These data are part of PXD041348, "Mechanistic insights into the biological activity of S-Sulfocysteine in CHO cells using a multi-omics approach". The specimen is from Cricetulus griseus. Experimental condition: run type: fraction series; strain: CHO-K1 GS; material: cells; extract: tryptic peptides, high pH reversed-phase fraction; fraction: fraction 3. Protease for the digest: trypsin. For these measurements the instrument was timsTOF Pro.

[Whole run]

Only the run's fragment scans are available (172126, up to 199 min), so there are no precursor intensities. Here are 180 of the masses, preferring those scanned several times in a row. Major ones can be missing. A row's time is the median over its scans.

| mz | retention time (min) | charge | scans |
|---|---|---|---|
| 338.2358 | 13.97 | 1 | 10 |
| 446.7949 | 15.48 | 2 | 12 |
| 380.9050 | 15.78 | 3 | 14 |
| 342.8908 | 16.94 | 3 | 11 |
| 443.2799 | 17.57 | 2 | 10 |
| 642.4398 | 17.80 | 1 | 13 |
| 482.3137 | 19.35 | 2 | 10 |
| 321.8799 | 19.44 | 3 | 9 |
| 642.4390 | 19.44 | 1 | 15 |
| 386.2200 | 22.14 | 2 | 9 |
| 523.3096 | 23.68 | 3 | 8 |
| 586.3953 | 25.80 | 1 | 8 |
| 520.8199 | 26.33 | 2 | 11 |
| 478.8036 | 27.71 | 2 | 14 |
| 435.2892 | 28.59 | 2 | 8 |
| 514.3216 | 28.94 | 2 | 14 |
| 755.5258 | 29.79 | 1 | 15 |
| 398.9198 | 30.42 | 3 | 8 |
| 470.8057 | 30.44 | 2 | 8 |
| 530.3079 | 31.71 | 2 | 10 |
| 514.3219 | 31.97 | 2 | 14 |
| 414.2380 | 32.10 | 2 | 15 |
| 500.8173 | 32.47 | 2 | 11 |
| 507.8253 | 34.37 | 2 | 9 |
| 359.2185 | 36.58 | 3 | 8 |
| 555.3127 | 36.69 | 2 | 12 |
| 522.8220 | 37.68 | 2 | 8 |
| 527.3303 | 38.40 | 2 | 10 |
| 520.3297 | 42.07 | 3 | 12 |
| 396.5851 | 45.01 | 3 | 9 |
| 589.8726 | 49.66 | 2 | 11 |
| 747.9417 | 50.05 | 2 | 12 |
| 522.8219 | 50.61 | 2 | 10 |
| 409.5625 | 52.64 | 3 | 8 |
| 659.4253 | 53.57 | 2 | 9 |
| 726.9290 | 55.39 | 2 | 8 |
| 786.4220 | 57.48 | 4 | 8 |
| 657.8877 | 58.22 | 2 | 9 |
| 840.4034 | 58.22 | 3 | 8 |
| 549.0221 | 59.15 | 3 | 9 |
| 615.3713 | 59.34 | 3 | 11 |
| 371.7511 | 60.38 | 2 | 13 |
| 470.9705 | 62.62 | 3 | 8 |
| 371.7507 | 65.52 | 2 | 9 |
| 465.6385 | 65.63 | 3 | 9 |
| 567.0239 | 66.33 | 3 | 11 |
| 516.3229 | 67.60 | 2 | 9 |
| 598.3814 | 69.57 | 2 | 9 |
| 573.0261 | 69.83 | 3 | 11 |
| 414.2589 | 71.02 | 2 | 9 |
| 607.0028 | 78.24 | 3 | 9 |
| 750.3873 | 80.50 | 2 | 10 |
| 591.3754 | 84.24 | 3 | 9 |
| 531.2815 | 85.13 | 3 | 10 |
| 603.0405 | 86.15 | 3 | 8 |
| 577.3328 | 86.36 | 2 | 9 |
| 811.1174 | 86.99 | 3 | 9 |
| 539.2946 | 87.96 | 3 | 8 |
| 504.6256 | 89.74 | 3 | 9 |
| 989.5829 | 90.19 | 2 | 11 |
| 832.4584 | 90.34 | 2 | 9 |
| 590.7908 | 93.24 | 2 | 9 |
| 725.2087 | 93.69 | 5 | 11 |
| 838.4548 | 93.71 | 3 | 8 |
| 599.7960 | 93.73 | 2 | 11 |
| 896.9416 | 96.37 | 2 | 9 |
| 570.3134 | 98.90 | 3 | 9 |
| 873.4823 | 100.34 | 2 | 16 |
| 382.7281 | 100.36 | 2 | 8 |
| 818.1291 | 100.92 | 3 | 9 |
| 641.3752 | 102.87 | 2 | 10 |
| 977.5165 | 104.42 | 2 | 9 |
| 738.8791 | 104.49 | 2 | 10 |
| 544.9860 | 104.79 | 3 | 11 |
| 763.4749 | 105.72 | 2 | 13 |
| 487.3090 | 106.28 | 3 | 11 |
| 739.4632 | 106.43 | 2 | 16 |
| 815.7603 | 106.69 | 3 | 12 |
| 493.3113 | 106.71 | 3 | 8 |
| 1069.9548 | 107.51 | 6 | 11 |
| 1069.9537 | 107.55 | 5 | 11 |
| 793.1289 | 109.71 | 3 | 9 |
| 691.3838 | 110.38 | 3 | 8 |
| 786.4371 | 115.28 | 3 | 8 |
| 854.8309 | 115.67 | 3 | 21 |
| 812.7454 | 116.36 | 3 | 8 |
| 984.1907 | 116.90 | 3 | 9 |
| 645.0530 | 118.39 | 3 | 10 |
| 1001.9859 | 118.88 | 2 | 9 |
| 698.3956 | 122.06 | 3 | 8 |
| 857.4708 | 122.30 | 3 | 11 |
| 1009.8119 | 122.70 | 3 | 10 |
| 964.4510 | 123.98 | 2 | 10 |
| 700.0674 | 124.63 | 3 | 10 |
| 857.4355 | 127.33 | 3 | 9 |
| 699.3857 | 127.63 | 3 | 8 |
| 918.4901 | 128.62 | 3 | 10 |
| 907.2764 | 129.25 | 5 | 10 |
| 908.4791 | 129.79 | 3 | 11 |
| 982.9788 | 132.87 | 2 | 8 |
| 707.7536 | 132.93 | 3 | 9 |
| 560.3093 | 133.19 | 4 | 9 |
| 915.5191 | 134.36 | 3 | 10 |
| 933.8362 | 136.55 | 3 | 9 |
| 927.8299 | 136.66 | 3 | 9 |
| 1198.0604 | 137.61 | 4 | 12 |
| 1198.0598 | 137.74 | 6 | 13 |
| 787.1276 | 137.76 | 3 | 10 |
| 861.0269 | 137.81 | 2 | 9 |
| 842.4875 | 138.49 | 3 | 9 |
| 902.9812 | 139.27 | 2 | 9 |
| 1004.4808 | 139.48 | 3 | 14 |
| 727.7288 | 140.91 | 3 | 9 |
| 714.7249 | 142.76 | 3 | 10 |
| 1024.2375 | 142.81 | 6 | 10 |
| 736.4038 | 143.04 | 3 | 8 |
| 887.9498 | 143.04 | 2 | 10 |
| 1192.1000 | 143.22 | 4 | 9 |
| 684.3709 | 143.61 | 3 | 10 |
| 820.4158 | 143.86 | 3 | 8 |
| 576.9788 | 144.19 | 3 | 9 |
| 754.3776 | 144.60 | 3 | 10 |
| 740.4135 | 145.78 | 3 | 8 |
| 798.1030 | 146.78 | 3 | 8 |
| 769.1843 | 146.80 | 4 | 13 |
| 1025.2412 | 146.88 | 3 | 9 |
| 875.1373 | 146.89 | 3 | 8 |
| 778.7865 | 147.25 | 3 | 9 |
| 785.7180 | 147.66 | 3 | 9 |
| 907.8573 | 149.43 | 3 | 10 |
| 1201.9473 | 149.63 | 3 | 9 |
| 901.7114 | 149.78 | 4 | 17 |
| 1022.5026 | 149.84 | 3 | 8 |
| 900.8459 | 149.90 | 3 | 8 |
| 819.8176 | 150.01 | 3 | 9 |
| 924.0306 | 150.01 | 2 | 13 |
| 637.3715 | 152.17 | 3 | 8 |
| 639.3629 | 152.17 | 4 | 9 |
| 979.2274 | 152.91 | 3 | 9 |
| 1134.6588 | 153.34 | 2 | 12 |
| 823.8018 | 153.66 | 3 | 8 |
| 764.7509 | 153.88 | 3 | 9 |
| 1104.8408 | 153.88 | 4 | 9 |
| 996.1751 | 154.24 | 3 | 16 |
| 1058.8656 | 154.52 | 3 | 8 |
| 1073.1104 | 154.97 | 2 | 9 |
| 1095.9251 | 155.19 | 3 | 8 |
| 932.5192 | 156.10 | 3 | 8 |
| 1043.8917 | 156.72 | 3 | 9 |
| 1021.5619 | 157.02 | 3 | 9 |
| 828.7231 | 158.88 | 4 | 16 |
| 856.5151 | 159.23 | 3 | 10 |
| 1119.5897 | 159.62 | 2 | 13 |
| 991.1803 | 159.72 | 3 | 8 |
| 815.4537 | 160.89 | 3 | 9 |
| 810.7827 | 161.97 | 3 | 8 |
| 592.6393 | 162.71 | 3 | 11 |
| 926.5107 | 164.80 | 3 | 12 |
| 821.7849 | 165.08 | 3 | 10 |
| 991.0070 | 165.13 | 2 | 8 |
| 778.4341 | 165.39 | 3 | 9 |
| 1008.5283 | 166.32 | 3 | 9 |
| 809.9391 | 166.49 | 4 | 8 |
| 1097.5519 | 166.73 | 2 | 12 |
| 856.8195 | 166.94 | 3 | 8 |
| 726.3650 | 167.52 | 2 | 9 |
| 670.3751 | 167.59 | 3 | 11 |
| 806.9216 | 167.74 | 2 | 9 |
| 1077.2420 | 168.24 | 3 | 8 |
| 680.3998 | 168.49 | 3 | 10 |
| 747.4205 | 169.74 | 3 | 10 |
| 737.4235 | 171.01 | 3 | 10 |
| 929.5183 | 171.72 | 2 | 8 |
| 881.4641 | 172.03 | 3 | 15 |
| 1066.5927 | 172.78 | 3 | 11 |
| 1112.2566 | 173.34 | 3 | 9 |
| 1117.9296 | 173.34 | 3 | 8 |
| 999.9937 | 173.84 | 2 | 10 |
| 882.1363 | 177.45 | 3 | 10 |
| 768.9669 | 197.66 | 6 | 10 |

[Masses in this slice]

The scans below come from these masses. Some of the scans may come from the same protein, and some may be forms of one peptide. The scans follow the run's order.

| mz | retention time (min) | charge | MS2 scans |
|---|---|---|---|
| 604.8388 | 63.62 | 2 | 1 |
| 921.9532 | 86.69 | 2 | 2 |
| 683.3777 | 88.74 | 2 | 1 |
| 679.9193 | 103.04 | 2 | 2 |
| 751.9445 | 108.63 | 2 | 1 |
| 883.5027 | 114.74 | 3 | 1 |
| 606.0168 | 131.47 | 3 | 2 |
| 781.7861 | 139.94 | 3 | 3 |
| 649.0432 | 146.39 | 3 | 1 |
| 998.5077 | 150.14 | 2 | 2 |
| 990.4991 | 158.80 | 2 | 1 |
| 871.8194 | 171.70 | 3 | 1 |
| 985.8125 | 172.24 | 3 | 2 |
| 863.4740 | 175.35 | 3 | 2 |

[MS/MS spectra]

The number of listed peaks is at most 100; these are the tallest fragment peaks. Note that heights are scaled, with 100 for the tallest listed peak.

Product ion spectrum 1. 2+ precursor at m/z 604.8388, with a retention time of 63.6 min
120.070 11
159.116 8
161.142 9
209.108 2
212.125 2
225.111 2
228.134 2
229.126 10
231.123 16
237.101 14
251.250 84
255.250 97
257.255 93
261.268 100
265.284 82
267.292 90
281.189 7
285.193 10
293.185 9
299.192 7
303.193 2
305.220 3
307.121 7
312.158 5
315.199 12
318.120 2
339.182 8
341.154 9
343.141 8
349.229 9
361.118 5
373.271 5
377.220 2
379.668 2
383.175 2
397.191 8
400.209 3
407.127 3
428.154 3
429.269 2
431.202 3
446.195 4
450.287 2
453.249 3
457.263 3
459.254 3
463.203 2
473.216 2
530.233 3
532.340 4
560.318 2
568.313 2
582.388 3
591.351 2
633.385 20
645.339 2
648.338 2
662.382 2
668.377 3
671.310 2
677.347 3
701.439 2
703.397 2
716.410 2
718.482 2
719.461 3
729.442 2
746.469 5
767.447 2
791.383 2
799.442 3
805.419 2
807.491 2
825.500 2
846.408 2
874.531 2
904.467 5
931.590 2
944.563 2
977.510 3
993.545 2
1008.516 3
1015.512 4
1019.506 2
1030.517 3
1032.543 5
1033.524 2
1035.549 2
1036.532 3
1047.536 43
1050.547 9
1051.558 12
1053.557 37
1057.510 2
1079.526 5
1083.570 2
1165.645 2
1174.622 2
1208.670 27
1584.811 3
Assignments:
y2-NH3+: 318.120
y3+: 463.203
b2+: 532.340
b3+: 633.385
y5+: 677.347
b4-NH3+: 729.442
b4+: 746.469
y6+: 791.383
b5+: 874.531
precursor+: 1208.670
Matches:
#1 [TMTpro]-LNTIQC[Carbamidomethyl]R (prob. 0.90)

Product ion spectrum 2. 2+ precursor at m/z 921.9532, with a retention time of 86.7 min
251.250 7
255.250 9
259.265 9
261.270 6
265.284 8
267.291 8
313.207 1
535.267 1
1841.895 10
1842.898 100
Assignments:
y4+: 535.267
precursor+: 1842.898
Matches:
#1 [TMTpro]-TSSPNSMAIDIC[Carbamidomethyl]SR (prob. 0.60)

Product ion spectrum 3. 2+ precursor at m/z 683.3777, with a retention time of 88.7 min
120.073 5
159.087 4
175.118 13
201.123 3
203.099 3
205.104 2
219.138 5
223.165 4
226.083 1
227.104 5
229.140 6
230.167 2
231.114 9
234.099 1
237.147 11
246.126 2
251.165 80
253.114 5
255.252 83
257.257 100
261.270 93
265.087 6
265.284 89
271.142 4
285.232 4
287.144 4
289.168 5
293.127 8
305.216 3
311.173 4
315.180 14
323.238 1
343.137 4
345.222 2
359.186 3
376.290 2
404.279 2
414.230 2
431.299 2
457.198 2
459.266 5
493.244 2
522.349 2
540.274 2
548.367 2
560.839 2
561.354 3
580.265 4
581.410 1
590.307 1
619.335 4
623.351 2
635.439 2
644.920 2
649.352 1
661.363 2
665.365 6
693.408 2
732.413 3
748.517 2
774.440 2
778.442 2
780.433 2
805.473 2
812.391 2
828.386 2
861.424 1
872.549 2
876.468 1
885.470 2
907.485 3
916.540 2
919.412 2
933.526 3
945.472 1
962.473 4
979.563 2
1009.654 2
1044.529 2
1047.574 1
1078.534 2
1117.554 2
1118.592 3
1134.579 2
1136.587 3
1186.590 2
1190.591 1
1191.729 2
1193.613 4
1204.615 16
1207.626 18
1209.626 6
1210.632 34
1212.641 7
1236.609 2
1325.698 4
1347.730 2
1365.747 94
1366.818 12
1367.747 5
Assignments:
y1+: 175.118
cleaved tag: 305.216
y3+: 345.222
a1+: 376.290
b1+: 404.279
y4+: 459.266
b3+: 665.365
b4+: 778.442
y7+: 861.424
b5+: 907.485
y8+: 962.473
b7+: 1078.534
precursor+: 1365.747
Matches:
#1 [TMTpro]-VTC[Carbamidomethyl]LENGLR (prob. 0.90)

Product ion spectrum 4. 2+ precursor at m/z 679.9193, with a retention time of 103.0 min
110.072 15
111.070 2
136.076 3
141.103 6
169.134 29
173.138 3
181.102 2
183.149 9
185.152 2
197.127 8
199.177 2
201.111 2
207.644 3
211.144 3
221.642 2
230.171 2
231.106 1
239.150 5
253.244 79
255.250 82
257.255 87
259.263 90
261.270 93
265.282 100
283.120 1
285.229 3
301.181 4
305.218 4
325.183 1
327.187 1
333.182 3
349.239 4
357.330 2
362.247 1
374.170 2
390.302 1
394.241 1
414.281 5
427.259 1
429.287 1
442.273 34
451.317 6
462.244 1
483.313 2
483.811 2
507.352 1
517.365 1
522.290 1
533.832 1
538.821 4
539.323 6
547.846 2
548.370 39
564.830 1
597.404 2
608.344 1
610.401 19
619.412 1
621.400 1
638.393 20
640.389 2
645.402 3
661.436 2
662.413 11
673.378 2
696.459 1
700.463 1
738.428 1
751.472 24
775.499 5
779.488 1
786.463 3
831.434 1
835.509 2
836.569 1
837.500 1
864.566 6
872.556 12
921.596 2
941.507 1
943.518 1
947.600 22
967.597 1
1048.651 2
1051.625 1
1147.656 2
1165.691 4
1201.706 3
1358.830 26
Assignments:
immonium H: 110.072
a1+: 414.281
b1+: 442.273
y1+: 451.317
b2+: 539.323
y2+: 548.370
y3+: 619.412
b5+: 738.428
Matches:
#1 [TMTpro]-HPGAAAPK[TMTpro] via the M+2 peak (prob. 0.45)

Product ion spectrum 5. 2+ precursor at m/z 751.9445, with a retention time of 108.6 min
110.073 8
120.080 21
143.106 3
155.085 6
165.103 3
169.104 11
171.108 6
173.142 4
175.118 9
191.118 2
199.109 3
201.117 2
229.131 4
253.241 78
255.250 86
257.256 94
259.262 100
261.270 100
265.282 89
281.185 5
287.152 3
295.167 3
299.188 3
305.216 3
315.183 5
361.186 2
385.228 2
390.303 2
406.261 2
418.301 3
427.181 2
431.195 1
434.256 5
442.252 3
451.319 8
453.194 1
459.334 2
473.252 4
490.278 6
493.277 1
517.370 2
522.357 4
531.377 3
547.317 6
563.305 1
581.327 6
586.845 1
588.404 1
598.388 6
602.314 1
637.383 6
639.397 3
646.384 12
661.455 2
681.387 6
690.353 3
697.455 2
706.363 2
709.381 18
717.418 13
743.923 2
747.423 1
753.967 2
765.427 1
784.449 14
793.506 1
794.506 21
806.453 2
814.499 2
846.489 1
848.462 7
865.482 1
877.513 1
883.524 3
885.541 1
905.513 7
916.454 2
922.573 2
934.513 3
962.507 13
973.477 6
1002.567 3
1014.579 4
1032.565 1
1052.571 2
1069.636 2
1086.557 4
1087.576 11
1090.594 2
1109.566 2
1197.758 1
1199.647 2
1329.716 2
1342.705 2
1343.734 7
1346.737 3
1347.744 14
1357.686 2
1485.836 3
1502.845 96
Assignments:
immonium F: 120.080
cleaved tag: 305.216
a1+: 406.261
b1+: 434.256
y1+: 451.319
b2+: 581.327
y2+: 598.388
a3+: 681.387
y3+: 697.455
b3+: 709.381
y4+: 794.506
a5+: 877.513
b5+: 905.513
y5+: 922.573
b6+: 1052.571
y6+: 1069.636
Matches:
#1 [TMTpro]-EFQPVFK[TMTpro] (prob. 0.90)
Likely also present: [TMTpro]-ILGPEAEPAFR, charge 2, m/z 752.42; its peaks: y1+ 175.118, y4+ 490.278, b3+ 588.404, y6+ 690.353, b5+ 814.499, y8+ 916.454, y9+ 973.477, b7+ 1014.579, y10+ 1086.557

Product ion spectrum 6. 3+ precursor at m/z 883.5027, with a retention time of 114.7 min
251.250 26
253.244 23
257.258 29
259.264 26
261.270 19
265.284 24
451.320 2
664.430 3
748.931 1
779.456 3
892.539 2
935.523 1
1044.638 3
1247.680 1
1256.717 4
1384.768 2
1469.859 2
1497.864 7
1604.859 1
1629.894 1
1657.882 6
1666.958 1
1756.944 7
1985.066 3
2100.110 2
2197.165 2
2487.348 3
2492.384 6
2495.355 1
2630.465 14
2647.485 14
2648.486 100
Assignments:
y1+: 451.320
y3+: 664.430
y4+: 779.456
y5+: 892.539
b11++: 935.523
b4+: 1044.638
b6+: 1256.717
b7+: 1384.768
a8+: 1469.859
b8+: 1497.864
y11+: 1604.859
a9+: 1629.894
b9+: 1657.882
b10+: 1756.944
b12+: 1985.066
precursor+: 2648.486
Matches:
#1 [TMTpro]-GK[TMTpro]YSPDQLC[Carbamidomethyl]VLDNVK[TMTpro] (prob. 0.90)

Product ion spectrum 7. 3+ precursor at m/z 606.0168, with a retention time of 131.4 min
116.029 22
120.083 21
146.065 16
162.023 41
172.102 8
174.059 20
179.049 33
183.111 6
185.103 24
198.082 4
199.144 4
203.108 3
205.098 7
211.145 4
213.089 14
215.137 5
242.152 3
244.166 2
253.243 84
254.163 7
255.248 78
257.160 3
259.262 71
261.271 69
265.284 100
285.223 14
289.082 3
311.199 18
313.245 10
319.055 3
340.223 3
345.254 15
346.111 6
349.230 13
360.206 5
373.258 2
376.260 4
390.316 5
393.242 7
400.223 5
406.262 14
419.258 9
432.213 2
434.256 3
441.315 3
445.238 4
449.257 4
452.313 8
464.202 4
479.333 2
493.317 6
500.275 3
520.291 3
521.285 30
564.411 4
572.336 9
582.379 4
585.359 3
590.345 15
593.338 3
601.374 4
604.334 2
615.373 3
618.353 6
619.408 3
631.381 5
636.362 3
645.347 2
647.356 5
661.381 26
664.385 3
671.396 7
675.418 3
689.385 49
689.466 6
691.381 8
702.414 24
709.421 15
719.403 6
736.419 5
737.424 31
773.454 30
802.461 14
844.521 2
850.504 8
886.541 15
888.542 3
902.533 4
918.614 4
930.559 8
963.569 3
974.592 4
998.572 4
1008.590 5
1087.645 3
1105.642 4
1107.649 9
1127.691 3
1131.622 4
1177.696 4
Assignments:
y2-NH3+: 257.160
y3+: 373.258
a1+: 406.262
b1+: 434.256
b2+: 521.285
a3+: 590.345
y5+: 615.373
b3+: 618.353
b4+: 689.385
y6+: 702.414
y7+: 773.454
b5+: 802.461
y8+: 886.541
y10+: 1127.691
Matches:
#1 [TMTpro]-ESPAIQLASLEVVR (prob. 0.99)

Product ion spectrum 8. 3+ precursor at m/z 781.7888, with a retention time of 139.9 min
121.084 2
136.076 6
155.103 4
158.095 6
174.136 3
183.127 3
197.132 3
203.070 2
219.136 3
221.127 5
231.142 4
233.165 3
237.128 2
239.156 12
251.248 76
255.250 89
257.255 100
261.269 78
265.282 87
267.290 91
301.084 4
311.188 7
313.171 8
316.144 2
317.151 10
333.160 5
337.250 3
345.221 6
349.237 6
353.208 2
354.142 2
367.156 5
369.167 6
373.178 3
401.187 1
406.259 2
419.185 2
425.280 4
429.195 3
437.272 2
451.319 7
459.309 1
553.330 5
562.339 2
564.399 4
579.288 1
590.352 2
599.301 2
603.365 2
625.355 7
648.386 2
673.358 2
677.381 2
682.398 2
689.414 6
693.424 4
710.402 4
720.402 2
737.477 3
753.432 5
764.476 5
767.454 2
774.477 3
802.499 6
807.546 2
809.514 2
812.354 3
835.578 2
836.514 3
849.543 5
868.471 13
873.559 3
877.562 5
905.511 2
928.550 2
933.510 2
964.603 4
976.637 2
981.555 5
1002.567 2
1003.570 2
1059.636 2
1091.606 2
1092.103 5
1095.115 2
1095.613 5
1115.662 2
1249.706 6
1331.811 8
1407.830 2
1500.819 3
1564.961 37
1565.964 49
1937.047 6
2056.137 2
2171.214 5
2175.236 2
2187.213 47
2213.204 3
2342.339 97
Assignments:
y1-NH3+: 158.095
b1+: 406.259
y4++: 425.280
b2+: 553.330
y8++: 625.355
y4+: 849.543
b5+: 868.471
b6+: 981.555
y8+: 1249.706
b13+: 2056.137
Matches:
#1 [TMTpro]-TFISDLLPSTDK[TMTpro]ELR (prob. 0.90)

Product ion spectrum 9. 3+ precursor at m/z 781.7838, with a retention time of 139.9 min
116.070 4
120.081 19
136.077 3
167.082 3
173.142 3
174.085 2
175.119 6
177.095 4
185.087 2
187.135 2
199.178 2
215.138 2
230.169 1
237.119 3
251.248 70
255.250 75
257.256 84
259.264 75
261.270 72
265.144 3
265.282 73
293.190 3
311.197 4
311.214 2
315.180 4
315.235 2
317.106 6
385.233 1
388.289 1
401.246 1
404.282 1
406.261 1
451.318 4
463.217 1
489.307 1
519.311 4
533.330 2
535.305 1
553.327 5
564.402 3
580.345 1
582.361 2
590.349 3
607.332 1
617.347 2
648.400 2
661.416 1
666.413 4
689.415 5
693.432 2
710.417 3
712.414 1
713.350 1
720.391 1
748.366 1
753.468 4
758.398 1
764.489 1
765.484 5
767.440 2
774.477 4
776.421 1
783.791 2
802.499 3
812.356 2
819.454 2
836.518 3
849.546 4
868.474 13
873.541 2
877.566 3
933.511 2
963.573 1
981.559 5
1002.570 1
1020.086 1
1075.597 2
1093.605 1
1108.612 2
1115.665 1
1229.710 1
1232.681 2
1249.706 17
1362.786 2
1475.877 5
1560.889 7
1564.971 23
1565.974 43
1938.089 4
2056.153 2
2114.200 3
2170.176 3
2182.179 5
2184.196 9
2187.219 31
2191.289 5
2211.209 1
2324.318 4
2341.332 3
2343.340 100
The same precursor as scan 8 and at about the same time. The peaks in common include scan 8's b1+, b2+, b5+, b6+, b13+, y4+ and y8+.
Assignments:
immonium F: 120.081
y1+: 175.119
b1+: 406.261
b2+: 553.327
b3-H2O+: 648.400
b3+: 666.413
y4+: 849.546
b5+: 868.474
b6+: 981.559
y8-NH3+: 1232.681
y8+: 1249.706
y9+: 1362.786
y10+: 1475.877
y14+: 1938.089
b13+: 2056.153
precursor+: 2343.340
Matches:
#1 [TMTpro]-TFISDLLPSTDK[TMTpro]ELR (prob. 0.90)

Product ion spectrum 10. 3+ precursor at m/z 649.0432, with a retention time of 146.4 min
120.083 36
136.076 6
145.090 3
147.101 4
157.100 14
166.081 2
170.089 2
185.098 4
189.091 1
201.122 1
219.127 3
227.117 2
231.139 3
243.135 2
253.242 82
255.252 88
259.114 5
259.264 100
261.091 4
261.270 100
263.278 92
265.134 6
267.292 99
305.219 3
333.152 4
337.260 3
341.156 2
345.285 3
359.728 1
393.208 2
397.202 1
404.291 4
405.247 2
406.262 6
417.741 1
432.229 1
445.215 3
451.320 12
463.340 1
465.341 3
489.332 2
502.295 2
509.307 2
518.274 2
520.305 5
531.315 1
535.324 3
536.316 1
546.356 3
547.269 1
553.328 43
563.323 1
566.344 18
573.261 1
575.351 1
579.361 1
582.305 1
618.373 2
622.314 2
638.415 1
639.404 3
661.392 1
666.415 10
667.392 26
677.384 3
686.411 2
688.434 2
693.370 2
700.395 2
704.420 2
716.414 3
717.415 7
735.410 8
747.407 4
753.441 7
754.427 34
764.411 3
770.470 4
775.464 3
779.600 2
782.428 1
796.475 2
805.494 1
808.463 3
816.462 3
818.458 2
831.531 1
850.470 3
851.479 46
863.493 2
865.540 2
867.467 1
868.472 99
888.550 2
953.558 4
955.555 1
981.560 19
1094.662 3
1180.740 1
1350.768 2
Relative to scan 9, this peptide measures about 398.22 Da lighter. The peaks in common include that scan's b1+, b2+, b3+, b5+ and b6+. Shifted by that mass: scan 9's y4+ to 451.320 (y1+ here), y8+ to 851.479 (y5+ here).
Assignments:
immonium F: 120.083
b1+: 406.262
y1+: 451.320
b2-H2O+: 535.324
b2+: 553.328
y2+: 566.344
a3+: 638.415
b3+: 666.415
y3+: 667.392
b4+: 753.441
y4+: 754.427
b5-H2O+: 850.470
y5+: 851.479
b5+: 868.472
a6+: 953.558
b6+: 981.560
Matches:
#1 [TMTpro]-TFISDLLPSTDK[TMTpro] (prob. 0.99)

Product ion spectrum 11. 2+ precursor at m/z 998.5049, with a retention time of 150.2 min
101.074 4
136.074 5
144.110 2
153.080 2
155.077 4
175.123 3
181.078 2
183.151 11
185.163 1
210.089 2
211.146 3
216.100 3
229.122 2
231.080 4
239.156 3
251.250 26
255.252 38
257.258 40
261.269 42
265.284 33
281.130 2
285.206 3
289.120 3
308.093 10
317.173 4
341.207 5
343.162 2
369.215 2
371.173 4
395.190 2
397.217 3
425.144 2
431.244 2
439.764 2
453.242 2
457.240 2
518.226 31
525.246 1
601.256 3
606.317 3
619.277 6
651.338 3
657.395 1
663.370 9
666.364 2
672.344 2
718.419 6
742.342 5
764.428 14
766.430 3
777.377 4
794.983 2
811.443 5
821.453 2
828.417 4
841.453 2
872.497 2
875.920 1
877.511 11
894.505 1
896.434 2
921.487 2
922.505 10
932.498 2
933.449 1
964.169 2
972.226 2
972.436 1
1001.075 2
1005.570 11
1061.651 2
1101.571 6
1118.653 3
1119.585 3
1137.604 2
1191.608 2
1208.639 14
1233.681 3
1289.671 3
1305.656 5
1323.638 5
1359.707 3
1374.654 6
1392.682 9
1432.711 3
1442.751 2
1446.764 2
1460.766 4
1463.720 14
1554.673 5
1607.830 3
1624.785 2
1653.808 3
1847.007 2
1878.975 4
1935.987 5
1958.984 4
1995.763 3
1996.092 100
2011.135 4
Assignments:
y2+: 308.093
y4+: 518.226
y5+: 619.277
b3+: 651.338
b4+: 764.428
b5+: 877.511
b6+: 1005.570
b7+: 1118.653
b8+: 1233.681
b11-H2O+: 1460.766
Matches:
#1 [TMTpro]-TNMLLQLDGSTPIC[Carbamidomethyl]E (prob. 0.99)

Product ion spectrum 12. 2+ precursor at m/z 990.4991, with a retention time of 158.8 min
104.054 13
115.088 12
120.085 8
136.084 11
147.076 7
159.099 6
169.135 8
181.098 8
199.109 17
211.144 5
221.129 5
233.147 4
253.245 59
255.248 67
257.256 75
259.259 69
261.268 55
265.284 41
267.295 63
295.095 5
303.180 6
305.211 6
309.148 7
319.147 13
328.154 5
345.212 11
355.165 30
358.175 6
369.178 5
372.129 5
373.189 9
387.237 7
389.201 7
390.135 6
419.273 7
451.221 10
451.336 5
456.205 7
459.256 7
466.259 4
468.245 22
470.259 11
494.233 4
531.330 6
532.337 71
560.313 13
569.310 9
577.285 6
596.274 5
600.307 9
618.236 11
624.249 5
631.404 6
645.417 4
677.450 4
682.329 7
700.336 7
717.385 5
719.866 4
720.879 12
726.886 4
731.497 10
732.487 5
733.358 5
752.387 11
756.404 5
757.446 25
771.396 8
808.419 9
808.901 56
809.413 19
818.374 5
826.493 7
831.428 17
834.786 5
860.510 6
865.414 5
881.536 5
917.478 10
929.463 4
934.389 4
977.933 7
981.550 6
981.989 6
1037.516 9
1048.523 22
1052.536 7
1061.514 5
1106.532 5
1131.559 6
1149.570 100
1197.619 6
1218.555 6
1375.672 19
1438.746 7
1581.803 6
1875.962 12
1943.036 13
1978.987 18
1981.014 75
Assignments:
immonium M: 104.054
y2+: 233.147
cleaved tag: 305.211
int. QLM: 373.189
int. TPEQ: 456.205
y4-H2O+: 459.256
int. PEQL: 468.245
b2+: 532.337
int. PQC[Carbamidomethyl]MT: 618.236
int. PEQLMT: 700.336
b4+: 757.446
y7+: 831.428
b5+: 917.478
precursor-NH3++: 981.989
b6+: 1048.523
b7-H2O+: 1131.559
b7+: 1149.570
b9+: 1375.672
Matches:
#1 [TMTpro]-NIPQC[Carbamidomethyl]MTPEQLMTL (prob. 0.99)

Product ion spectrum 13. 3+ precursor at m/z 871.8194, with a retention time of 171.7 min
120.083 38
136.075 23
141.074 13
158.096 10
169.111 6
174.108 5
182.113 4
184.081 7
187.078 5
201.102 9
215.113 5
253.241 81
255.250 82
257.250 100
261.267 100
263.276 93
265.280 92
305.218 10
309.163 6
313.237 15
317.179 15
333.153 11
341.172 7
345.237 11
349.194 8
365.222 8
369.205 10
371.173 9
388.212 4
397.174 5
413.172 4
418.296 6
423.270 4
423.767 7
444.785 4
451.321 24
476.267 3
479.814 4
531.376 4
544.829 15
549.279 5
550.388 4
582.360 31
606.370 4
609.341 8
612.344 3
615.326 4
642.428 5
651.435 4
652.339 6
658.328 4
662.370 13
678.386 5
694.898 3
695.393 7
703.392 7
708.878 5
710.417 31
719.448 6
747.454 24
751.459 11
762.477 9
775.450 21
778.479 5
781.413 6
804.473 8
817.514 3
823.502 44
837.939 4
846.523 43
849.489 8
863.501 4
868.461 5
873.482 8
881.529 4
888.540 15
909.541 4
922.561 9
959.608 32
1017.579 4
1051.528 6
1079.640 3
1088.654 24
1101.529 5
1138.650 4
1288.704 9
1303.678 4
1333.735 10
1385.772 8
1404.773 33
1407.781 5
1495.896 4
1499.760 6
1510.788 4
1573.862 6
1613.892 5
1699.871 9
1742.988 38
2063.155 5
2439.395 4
Assignments:
b1+: 418.296
y1+: 451.321
b2+: 531.376
y2+: 582.360
y3+: 710.417
b4+: 747.454
y4+: 823.502
b5+: 846.523
y5+: 922.561
b6+: 959.608
b7+: 1088.654
y7+: 1138.650
b9+: 1333.735
b10+: 1404.773
Matches:
#1 [TMTpro]-ILSEVLEMNAADTVIQMK[TMTpro] (prob. 0.99)

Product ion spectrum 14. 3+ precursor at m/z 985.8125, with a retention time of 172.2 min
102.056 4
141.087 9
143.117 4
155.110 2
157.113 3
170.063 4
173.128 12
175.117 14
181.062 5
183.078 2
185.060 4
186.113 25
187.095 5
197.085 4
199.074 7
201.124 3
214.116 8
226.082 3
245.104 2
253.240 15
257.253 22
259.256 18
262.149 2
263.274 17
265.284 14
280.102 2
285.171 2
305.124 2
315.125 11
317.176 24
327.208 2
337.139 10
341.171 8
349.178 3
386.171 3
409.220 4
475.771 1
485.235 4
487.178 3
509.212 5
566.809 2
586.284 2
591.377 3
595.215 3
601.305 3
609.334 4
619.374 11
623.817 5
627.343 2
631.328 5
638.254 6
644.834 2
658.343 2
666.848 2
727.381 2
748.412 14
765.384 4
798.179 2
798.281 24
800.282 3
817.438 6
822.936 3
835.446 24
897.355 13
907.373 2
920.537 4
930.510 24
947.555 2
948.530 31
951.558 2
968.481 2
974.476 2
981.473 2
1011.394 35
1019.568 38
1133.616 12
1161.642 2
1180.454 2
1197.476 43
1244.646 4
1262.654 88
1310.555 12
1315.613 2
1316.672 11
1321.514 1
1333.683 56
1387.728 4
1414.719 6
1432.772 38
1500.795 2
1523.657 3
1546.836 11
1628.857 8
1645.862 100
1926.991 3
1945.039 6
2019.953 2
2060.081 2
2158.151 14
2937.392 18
Assignments:
immonium E: 102.056
int. SI-CO: 173.128
y1+: 175.117
int. SI: 201.124
int. VN: 214.116
y2+: 262.149
y3+: 349.178
y4+: 509.212
a3+: 591.377
b3+: 619.374
y5+: 638.254
b4+: 748.412
y6+: 798.281
b5-H2O+: 817.438
b5+: 835.446
y7+: 897.355
a6+: 920.537
b6-H2O+: 930.510
b6+: 948.530
y8+: 1011.394
b7+: 1019.568
b8+: 1133.616
y9-NH3+: 1180.454
y9+: 1197.476
b9-H2O+: 1244.646
b9+: 1262.654
y10+: 1310.555
b10-NH3+: 1316.672
b10+: 1333.683
b11+: 1432.772
y12+: 1523.657
b13-NH3+: 1628.857
b13+: 1645.862
b15-H2O+: 1926.991
b15+: 1945.039
b17+: 2158.151
Matches:
#1 [TMTpro]-NSIESIANEAVNVLWNVC[Carbamidomethyl]EC[Carbamidomethyl]SSR (prob. 0.99)

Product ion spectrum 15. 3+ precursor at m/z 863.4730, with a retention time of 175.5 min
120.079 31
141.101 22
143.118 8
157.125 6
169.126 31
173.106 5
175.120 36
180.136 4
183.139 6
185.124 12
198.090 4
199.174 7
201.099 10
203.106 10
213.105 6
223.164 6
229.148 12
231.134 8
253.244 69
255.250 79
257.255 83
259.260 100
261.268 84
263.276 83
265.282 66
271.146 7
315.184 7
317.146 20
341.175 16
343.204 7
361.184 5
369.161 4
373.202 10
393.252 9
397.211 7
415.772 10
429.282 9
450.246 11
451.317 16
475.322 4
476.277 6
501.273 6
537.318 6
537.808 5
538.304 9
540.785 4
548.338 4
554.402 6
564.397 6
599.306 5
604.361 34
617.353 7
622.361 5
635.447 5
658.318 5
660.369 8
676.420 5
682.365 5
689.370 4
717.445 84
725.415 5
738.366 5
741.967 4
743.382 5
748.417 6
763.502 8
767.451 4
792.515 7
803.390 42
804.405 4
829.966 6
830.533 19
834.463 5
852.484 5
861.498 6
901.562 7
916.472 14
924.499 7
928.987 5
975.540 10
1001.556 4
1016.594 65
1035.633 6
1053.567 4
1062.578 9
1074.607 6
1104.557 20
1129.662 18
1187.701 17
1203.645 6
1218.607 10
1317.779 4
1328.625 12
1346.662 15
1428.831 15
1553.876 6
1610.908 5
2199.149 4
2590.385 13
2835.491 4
Assignments:
y1+: 175.120
b2+: 475.322
y5-H2O+: 599.306
b3+: 604.361
b4+: 717.445
y7+: 803.390
b5+: 830.533
b6+: 901.562
y8+: 916.472
b7+: 1016.594
y10+: 1104.557
b8+: 1129.662
y11+: 1218.607
y12-H2O+: 1328.625
y12+: 1346.662
b12-H2O+: 1553.876
Matches:
#1 [TMTpro]-AVEILADIIQNSTLGEAEIER (prob. 0.99)

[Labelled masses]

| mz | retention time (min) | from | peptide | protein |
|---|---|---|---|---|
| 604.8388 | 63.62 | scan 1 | [TMTpro]-LNTIQC[Carbamidomethyl]R | Heatr3 |
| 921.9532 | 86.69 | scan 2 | [TMTpro]-TSSPNSMAIDIC[Carbamidomethyl]SR (uncertain) | Heatr3, if the peptide is right |
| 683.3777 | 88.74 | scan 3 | [TMTpro]-VTC[Carbamidomethyl]LENGLR | Pmpcb |
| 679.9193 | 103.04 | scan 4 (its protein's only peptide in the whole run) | [TMTpro]-HPGAAAPK[TMTpro] via the M+2 peak (only a guess) | Heatr5a, if the peptide is right (rests on one peptide) |
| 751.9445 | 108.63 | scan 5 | [TMTpro]-EFQPVFK[TMTpro] | Heatr3 |
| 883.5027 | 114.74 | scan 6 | [TMTpro]-GK[TMTpro]YSPDQLC[Carbamidomethyl]VLDNVK[TMTpro] | Heatr3 |
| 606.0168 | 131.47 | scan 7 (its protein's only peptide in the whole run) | [TMTpro]-ESPAIQLASLEVVR | Heatr5a (rests on one peptide) |
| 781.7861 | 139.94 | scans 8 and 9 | [TMTpro]-TFISDLLPSTDK[TMTpro]ELR | Heatr3 |
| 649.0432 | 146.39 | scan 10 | [TMTpro]-TFISDLLPSTDK[TMTpro] | Heatr3 |
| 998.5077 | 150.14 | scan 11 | [TMTpro]-TNMLLQLDGSTPIC[Carbamidomethyl]E | Pmpcb |
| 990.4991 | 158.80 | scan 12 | [TMTpro]-NIPQC[Carbamidomethyl]MTPEQLMTL | Heatr3 |
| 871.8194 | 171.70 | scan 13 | [TMTpro]-ILSEVLEMNAADTVIQMK[TMTpro] | Heatr3 |
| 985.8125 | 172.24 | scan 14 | [TMTpro]-NSIESIANEAVNVLWNVC[Carbamidomethyl]EC[Carbamidomethyl]SSR | Heatr3 |
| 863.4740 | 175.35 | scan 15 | [TMTpro]-AVEILADIIQNSTLGEAEIER | Pmpcb |

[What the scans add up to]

- Scans 1, 5, 6, 8, 9, 10, 12, 13 and 14: 8 peptides of HEAT repeat-containing protein 3 (Heatr3, A0A8C2N3W2). These scans cover residues 154-176, 279-296, 340-354, 459-465, 530-543, 632-638 and 647-661 of its 680 residues. Scan 2 may belong here too.
- Scans 3, 11 and 15: 3 peptides of Mitochondrial-processing peptidase subunit beta (Pmpcb, A0A8C2M9B3). These scans cover residues 60-68, 153-173 and 406-420 of its 489 residues.